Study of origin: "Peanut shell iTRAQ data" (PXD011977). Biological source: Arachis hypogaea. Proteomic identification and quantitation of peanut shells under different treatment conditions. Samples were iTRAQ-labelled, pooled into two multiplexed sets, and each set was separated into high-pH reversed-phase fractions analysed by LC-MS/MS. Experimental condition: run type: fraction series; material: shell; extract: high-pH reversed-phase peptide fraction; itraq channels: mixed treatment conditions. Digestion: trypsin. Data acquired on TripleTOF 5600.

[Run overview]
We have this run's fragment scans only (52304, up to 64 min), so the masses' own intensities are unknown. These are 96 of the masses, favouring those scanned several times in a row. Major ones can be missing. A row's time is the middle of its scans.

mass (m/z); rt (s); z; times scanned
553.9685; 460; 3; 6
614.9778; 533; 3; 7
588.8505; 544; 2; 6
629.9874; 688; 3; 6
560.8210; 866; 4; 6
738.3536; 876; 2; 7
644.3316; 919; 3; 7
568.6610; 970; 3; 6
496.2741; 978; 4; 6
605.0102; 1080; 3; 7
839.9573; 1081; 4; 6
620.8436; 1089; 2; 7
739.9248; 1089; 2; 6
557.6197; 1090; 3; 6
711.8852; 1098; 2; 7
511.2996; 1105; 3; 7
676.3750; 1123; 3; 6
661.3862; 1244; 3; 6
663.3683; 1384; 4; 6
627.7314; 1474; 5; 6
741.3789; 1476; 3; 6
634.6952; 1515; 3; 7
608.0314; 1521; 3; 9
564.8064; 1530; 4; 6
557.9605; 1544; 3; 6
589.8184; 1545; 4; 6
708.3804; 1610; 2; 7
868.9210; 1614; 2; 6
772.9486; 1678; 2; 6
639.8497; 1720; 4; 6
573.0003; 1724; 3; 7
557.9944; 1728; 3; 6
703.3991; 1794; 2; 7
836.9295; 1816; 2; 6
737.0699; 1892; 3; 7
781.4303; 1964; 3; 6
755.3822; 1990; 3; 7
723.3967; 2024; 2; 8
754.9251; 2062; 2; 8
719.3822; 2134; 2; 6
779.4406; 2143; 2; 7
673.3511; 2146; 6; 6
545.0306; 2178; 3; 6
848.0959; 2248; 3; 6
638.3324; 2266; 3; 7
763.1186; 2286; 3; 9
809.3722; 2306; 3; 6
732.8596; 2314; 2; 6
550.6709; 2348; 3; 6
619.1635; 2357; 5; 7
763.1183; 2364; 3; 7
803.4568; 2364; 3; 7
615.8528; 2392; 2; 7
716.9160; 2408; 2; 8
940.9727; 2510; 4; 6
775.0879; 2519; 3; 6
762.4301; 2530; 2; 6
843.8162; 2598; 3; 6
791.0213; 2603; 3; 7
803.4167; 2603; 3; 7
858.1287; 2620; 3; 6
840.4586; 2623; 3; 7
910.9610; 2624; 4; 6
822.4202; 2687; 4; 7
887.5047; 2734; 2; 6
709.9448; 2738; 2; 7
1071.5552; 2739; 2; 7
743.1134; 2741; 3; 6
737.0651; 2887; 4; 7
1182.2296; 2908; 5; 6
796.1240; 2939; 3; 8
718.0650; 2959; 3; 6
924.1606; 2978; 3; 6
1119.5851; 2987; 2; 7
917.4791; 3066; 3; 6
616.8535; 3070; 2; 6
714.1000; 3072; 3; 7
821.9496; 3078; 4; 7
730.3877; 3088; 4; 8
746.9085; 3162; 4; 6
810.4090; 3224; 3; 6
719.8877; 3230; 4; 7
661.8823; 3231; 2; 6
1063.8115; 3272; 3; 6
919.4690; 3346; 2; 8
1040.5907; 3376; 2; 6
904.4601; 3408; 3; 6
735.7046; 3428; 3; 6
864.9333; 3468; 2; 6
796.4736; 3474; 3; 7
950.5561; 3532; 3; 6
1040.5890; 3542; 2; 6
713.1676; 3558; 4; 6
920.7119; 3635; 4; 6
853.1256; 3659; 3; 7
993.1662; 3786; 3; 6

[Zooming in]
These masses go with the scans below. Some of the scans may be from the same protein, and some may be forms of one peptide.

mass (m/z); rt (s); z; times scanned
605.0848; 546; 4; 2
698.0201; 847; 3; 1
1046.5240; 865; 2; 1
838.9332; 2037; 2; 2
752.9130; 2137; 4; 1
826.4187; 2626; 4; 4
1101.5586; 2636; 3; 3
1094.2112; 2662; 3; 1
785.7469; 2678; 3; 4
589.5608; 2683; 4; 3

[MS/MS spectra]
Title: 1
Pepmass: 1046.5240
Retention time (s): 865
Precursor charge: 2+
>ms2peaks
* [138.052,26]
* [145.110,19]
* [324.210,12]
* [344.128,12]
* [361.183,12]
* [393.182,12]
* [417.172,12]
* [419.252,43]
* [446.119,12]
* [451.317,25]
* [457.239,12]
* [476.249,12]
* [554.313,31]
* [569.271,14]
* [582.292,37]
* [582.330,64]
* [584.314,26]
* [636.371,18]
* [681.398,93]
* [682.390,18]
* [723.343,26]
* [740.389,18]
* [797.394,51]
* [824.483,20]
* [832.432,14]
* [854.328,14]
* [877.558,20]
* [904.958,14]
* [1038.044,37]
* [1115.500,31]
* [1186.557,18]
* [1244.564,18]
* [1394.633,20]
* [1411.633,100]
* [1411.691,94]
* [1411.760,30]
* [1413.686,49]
Interpretation: (itraq8)-NYVPQQNFGPPGQGER
Match probability: 90%
Annotation: y3 +GER 361.183, y8 797.394, y11 +QNF 1186.557, y13 +PQ 1411.691, b1 +(itraq8)-N 419.252, b2 +Y 582.330, b3 +V 681.398, y7-NH3 723.343, y13-NH3 1394.633, a2 554.313

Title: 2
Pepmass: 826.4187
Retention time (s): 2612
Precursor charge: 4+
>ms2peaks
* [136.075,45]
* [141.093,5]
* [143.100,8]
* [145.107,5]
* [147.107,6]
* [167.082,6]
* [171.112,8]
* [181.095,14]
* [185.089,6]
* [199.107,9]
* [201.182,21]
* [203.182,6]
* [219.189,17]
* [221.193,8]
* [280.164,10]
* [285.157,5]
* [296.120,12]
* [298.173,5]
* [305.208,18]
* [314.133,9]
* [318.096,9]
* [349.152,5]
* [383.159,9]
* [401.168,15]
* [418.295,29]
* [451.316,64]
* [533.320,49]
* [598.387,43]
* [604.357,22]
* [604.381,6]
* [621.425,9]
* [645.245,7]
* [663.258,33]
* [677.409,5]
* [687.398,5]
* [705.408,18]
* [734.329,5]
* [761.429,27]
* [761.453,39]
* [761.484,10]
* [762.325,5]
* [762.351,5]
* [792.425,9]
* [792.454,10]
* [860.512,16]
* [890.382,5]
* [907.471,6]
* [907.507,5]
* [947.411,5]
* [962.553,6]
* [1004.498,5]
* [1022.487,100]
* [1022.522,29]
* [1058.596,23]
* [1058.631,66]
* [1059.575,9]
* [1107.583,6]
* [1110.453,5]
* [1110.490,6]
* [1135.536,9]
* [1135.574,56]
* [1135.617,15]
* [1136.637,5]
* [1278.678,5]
Interpretation: (itraq8)-LDATSN(deam)DIPSESFDVQGYPTVYFK(itraq8)
Match probability: 98%
Annotation: y1 +K(itraq8) 451.316, y2 +F 598.387, y3 +Y 761.453, y4 +V 860.512, y6 +PT 1058.631, b1 +(itraq8)-L 418.295, b2 +D 533.320, b3 +A 604.357, b4 +T 705.408, b5 +S 792.454, b6 +N(deam) 907.471, b7 +D 1022.487, b8 +I 1135.574, b4-H2O 687.398, b7-H2O 1004.498, a4 677.409, a8 1107.583, int PT-CO 171.112, int PT-H2O 181.095, int PT 199.107, int IPS-H2O 280.164, int VQG 285.157, int PSE-H2O 296.120, int IPS 298.173, int PSE 314.133, int QGY 349.152, int PSES 401.168, int PSESFD 663.258, imm. Y 136.075

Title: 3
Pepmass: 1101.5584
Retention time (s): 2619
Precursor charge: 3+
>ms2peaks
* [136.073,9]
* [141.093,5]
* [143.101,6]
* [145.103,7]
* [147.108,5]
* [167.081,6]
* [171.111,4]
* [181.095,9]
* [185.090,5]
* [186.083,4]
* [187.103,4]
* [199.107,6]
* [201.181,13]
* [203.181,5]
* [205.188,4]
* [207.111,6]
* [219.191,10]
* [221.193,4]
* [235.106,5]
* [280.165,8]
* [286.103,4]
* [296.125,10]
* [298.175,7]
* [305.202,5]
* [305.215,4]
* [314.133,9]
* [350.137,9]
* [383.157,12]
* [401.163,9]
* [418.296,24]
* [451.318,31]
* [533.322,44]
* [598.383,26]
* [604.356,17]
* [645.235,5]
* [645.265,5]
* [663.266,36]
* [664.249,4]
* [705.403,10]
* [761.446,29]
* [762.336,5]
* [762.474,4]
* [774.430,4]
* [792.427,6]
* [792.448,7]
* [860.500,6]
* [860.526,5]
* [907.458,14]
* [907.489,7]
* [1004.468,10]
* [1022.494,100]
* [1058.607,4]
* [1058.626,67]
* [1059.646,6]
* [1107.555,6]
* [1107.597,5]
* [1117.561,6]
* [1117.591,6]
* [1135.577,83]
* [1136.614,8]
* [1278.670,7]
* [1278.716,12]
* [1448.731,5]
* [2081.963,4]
Same neutral mass as scan 2, in a different charge state and at about the same time. The peaks in common include that scan's b6, b7, b8, y1, y2, y3, y4 and y6.
Interpretation: (itraq8)-LDATSN(deam)DIPSESFDVQGYPTVYFK(itraq8)
Match probability: 99%
Annotation: y1 +K(itraq8) 451.318, y2 +F 598.383, y3 +Y 761.446, y4 +V 860.526, y6 +PT 1058.626, y8 +GY 1278.716, b1 +(itraq8)-L 418.296, b2 +D 533.322, b3 +A 604.356, b4 +T 705.403, b5 +S 792.448, b6 +N(deam) 907.458, b7 +D 1022.494, b8 +I 1135.577, b11 +PSE 1448.731, b17 2081.963, b5-H2O 774.430, b7-H2O 1004.468, b8-H2O 1117.561, int PS-H2O 167.081, int PT-CO 171.111, int PT-H2O 181.095, int PS 185.090, int PT 199.107, int SF-CO 207.111, int SF 235.106, int IPS-H2O 280.165, int PSE-H2O 296.125, int IPS 298.175, int PSE 314.133, int SFD 350.137, int PSES 401.163, imm. Y 136.073, cleaved tag 305.215

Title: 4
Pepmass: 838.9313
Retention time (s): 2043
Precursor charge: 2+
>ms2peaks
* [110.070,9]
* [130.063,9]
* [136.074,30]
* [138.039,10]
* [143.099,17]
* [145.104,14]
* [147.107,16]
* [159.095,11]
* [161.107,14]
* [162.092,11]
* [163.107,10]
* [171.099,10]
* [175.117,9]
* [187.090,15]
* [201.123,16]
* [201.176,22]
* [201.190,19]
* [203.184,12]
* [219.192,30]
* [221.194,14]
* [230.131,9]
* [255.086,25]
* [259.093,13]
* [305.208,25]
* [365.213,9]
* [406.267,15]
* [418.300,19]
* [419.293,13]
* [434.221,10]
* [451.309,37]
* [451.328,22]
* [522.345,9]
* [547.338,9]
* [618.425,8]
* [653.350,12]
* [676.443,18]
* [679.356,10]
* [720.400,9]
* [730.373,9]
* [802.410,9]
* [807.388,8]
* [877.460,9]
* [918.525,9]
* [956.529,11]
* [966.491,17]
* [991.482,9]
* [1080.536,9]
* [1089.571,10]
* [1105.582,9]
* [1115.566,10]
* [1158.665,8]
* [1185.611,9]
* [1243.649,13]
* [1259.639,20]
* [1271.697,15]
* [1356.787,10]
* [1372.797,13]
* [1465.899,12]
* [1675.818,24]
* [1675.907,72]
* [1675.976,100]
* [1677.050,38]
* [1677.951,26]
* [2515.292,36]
Interpretation: no reliable match

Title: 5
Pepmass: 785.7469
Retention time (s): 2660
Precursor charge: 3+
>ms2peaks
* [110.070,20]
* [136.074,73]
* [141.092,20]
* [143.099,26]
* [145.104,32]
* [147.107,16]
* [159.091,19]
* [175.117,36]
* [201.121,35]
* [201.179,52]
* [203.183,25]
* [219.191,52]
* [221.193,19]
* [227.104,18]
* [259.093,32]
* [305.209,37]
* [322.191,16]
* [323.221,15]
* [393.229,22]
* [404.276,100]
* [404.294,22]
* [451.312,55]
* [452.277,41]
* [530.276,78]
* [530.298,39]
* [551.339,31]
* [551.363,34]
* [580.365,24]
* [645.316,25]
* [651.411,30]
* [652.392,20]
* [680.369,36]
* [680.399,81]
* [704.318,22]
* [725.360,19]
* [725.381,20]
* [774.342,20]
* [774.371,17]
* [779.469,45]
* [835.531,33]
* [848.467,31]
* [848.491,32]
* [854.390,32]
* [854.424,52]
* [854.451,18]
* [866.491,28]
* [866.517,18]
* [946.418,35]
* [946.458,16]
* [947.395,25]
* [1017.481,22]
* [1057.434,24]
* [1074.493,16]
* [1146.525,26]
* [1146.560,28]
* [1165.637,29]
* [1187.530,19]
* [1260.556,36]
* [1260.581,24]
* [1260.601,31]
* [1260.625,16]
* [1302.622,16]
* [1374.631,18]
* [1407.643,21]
Interpretation: (itraq8)-FSGEEYENFIALAEK(itraq8)
Match probability: 99%
Annotation: y1 +K(itraq8) 451.312, y2 +E 580.365, y3 +A 651.411, y5 +AL 835.531, b1 +(itraq8)-F 452.277, b4 +SGE 725.381, b5 +E 854.424, b6 +Y 1017.481, b7 +E 1146.525, b8 +N 1260.556, b9 +F 1407.643, imm. Y 136.074

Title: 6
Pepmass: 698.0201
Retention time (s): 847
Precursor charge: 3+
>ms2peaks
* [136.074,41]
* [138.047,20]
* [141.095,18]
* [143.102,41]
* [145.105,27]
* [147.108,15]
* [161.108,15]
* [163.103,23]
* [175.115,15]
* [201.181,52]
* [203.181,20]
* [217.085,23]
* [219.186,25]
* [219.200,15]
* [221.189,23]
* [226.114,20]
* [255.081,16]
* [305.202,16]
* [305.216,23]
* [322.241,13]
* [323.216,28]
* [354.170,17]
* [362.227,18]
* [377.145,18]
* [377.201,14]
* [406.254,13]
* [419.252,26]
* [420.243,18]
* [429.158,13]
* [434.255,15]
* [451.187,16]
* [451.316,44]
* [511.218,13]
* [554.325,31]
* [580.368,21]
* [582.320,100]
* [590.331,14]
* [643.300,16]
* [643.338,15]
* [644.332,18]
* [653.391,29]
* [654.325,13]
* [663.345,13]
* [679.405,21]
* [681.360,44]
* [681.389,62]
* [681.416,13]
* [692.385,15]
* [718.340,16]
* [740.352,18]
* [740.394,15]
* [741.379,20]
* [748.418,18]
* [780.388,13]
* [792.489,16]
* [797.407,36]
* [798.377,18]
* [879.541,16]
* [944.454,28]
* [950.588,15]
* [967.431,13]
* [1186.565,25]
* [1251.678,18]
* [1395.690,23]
The same neutral mass as scan 1, at another charge and at about the same time. Recurring here: that scan's b1, b2, b3 and y11.
Interpretation: (itraq8)-NYVPQQNFGPPGQGER
Match probability: 90%
Annotation: y9 944.454, y11 +QN 1186.565, b1 +(itraq8)-N 419.252, b2 +Y 582.320, b3 +V 681.389, a2 554.325, a3 653.391, imm. Y 136.074

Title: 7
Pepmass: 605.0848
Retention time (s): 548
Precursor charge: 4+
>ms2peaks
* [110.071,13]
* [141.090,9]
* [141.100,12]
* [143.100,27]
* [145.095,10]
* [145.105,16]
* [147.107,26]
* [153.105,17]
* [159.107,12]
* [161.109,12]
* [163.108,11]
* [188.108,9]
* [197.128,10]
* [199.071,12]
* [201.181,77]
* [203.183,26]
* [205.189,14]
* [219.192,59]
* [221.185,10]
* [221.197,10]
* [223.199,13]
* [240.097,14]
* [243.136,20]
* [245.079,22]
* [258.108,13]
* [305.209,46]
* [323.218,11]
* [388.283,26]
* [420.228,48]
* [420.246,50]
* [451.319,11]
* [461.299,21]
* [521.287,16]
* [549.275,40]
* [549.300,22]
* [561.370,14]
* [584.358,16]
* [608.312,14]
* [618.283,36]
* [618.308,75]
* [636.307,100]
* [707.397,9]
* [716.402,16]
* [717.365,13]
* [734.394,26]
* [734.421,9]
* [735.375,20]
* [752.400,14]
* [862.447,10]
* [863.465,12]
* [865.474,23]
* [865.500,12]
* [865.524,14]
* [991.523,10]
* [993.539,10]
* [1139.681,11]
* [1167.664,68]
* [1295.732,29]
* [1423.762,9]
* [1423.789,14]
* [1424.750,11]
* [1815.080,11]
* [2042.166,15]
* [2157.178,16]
Interpretation: (itraq8)-DESVK(itraq8)QEQGK(itraq8)DEL
Match probability: 99%
Annotation: y5 865.500, y6 +Q 993.539, b1 +(itraq8)-D 420.228, b2 +E 549.275, b3 +S 636.307, b4 +V 735.375, b5 +K(itraq8) 1167.664, b6 +Q 1295.732, b7 +E 1424.750, b10 +QGK(itraq8) 2042.166, b11 +D 2157.178, y2-H2O 243.136, b3-H2O 618.308, b4-H2O 717.365, a2 521.287, a3 608.312, a5 1139.681, int GK(itraq8)DE 734.394, cleaved tag 305.209

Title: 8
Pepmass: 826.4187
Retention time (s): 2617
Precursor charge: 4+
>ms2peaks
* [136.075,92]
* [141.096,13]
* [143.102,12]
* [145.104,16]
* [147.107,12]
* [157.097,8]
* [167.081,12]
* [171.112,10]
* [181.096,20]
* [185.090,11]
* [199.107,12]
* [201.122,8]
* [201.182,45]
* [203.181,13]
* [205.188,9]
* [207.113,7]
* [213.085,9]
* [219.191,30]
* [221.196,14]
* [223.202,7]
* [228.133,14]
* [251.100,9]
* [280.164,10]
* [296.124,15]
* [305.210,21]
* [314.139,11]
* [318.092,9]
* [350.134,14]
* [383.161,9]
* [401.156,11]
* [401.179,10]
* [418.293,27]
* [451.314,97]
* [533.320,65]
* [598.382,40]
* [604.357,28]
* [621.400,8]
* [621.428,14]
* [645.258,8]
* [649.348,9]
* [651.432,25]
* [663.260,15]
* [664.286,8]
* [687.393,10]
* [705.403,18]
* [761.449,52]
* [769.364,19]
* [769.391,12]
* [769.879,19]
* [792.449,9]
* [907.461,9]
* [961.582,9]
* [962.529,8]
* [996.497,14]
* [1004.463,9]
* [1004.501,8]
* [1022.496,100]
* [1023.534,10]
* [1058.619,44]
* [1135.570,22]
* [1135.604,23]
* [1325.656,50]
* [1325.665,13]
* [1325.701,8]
The same precursor as scan 2 and at about the same time. The peaks in common include scan 2's b4, b6, b7, b8, y1, y2, y3 and y6.
Interpretation: (itraq8)-LDATSN(deam)DIPSESFDVQGYPTVYFK(itraq8)
Match probability: 98%
Annotation: y1 +K(itraq8) 451.314, y2 +F 598.382, y3 +Y 761.449, y6 +PTV 1058.619, b1 +(itraq8)-L 418.293, b2 +D 533.320, b3 +A 604.357, b4 +T 705.403, b6 +SN(deam) 907.461, b7 +D 1022.496, b8 +I 1135.570, b4-H2O 687.393, int PS-CO 157.097, int PS-H2O 167.081, int PT-CO 171.112, int PT-H2O 181.096, int PS 185.090, int PT 199.107, int TV 201.122, int VQ 228.133, int SN(deam)D 318.092, int SFD 350.134, int PSESFD 663.260, imm. Y 136.075, cleaved tag 305.210

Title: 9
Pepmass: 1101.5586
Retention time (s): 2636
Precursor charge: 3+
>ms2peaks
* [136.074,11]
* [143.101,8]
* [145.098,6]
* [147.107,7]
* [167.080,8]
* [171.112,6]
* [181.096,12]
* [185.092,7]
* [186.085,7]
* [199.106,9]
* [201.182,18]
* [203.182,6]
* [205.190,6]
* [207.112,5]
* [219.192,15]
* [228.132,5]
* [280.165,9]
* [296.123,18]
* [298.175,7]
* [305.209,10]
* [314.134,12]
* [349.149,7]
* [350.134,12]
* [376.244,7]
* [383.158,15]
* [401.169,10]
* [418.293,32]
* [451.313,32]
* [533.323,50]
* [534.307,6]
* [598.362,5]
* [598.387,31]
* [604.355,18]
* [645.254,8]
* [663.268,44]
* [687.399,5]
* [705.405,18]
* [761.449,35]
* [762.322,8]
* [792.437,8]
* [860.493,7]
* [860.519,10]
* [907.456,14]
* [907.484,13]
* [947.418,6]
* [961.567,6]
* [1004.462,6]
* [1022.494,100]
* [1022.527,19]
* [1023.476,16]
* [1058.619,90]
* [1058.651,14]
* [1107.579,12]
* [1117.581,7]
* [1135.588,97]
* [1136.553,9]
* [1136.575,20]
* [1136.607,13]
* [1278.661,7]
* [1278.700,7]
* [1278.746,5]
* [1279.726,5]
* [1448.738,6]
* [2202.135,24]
The same precursor as scan 3 and at about the same time. Shared peaks include scan 3's b7, b8, y1, y2, y3, y4, y6 and y8.
Interpretation: (itraq8)-LDATSN(deam)DIPSESFDVQGYPTVYFK(itraq8)
Match probability: 99%
Annotation: y1 +K(itraq8) 451.313, y2 +F 598.387, y3 +Y 761.449, y4 +V 860.519, y5 +T 961.567, y6 +P 1058.619, y8 +GY 1278.700, b1 +(itraq8)-L 418.293, b2 +D 533.323, b3 +A 604.355, b4 +T 705.405, b5 +S 792.437, b6 +N(deam) 907.456, b7 +D 1022.494, b8 +I 1135.588, b4-H2O 687.399, b8-H2O 1117.581, a8 1107.579, int PS-H2O 167.080, int PT-CO 171.112, int PT-H2O 181.096, int PS 185.092, int QG 186.085, int PT 199.106, int VQ 228.132, int IPS-H2O 280.165, int PSE-H2O 296.123, int IPS 298.175, int PSE 314.134, int QGY 349.149, int SFD 350.134, int PSES 401.169, imm. Y 136.074

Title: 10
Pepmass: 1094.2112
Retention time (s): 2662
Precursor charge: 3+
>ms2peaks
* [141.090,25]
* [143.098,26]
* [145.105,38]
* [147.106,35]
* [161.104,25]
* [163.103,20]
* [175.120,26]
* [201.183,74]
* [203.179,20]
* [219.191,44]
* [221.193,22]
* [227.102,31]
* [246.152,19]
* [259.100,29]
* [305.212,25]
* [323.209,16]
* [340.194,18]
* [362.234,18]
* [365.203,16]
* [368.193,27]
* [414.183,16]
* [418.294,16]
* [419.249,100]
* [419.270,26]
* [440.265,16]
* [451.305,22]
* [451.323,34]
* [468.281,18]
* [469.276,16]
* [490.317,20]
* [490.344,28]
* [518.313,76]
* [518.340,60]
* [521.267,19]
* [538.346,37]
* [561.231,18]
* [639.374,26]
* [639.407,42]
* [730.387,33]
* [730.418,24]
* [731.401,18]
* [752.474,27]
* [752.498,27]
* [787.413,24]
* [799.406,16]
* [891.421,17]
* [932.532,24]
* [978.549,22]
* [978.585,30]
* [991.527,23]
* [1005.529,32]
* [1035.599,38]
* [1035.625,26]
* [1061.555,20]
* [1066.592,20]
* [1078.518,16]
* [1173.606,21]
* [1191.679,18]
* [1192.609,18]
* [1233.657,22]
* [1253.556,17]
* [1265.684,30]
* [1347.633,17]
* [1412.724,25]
Interpretation: (itraq8)-NVPNGFGSIFAMDDVM(ox)TEGPELTSK(itraq8)
Match probability: 75%
Competing matches: (itraq8)-NVPNGFGSIFAM(ox)DDVMTEGPELTSK(itraq8) 15%
Annotation for the first candidate: y1 +K(itraq8) 451.323, y2 +S 538.346, y3 +T 639.407, y4 +L 752.474, y6 +PE 978.585, y7 +G 1035.599, y7++ 518.313, y9 +TE 1265.684, y10 +M(ox) 1412.724, b1 +(itraq8)-N 419.249, b9-NH3 1173.606, int VPNG 368.193, cleaved tag 305.212

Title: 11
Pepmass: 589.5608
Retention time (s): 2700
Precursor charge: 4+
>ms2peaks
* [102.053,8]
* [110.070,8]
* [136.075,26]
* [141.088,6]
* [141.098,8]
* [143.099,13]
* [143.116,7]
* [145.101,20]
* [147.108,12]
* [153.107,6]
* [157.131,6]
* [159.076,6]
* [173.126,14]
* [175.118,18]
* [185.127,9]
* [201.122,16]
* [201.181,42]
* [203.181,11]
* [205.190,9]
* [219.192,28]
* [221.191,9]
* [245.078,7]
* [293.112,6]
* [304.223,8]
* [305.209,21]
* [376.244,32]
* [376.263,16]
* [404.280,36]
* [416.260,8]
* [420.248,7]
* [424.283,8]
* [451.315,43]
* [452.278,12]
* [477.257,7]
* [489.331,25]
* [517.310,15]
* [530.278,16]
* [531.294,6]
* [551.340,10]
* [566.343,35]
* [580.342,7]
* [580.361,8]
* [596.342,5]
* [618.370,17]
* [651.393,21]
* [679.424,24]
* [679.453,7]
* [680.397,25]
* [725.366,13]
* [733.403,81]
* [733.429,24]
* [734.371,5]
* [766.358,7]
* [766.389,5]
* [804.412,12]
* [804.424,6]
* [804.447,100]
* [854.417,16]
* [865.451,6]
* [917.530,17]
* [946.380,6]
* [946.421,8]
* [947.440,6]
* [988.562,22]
Same neutral mass as scan 5, in a different charge state. The peaks in common include that scan's b1, b4, b5, y1 and y2.
Interpretation: (itraq8)-FSGEEYENFIALAEK(itraq8)
Match probability: 90%
Annotation: y1 +K(itraq8) 451.315, y2 +E 580.361, y3 +A 651.393, b1 +(itraq8)-F 452.278, b3 +SG 596.342, b4 +E 725.366, b5 +E 854.417, a1 424.283, imm. E 102.053, imm. Y 136.075, cleaved tag 305.209

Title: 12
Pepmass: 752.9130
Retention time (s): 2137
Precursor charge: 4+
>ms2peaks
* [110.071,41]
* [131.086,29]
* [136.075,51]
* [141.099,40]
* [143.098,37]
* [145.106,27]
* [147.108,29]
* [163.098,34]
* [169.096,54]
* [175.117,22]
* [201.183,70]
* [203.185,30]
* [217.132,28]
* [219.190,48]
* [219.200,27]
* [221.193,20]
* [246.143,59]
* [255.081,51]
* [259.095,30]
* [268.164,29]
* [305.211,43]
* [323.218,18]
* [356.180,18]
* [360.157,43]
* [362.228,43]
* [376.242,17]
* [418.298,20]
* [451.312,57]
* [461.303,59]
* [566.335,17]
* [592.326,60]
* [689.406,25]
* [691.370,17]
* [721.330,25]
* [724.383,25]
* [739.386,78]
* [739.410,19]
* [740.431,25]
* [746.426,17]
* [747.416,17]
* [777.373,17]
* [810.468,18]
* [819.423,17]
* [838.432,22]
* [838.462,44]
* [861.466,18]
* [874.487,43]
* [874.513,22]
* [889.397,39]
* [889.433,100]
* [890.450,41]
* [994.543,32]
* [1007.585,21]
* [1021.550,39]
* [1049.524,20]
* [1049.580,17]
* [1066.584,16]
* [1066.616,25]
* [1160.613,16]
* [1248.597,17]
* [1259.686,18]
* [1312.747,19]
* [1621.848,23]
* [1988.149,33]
Interpretation: (itraq8)-GVLDGAGFPAVVTAHFVPVEGQQRPR
Match probability: 90%
Annotation: y1 +R 175.117, y9 1066.584, y14 1621.848, y18++ 994.543, y22++ 1160.613, b1 +(itraq8)-G 362.228, b2 +V 461.303, b4 +LD 689.406, b5 +G 746.426, b7 +AG 874.487, b8 +F 1021.550, y6-NH3 724.383, y9-NH3 1049.524, imm. H 110.071, cleaved tag 305.211

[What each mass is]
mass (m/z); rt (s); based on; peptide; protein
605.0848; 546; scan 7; (itraq8)-DESVK(itraq8)QEQGK(itraq8)DEL; Protein disulfide-isomerase (A0A445C9Y8)
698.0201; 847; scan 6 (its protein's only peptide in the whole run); (itraq8)-NYVPQQNFGPPGQGER; MORF/ORRM1/DAG-like MORF domain-containing protein (A0A445DK94) (rests on one peptide)
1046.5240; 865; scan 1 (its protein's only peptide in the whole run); (itraq8)-NYVPQQNFGPPGQGER; MORF/ORRM1/DAG-like MORF domain-containing protein (A0A445DK94) (rests on one peptide)
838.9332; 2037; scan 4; unassigned; -
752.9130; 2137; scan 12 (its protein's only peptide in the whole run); (itraq8)-GVLDGAGFPAVVTAHFVPVEGQQRPR; Trafficking protein particle complex subunit (A0A445DKB0) (rests on one peptide)
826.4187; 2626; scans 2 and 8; (itraq8)-LDATSN(deam)DIPSESFDVQGYPTVYFK(itraq8); Protein disulfide-isomerase (A0A445C9Y8)
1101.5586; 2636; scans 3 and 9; (itraq8)-LDATSN(deam)DIPSESFDVQGYPTVYFK(itraq8); Protein disulfide-isomerase (A0A445C9Y8)
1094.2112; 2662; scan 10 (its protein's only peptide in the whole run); (itraq8)-NVPNGFGSIFAMDDVM(ox)TEGPELTSK(itraq8) (site uncertain); Dirigent protein (A0A445BZN7) (rests on one peptide)
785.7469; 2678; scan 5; (itraq8)-FSGEEYENFIALAEK(itraq8); Protein disulfide-isomerase (A0A445C9Y8)
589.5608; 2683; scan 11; (itraq8)-FSGEEYENFIALAEK(itraq8); Protein disulfide-isomerase (A0A445C9Y8)

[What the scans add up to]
- Scans 2, 3, 5, 7, 8, 9 and 11: 3 peptides of Protein disulfide-isomerase (Ahy_A07g033739, A0A445C9Y8). These scans cover residues 175-189, 436-459 and 497-509 of its 509 residues.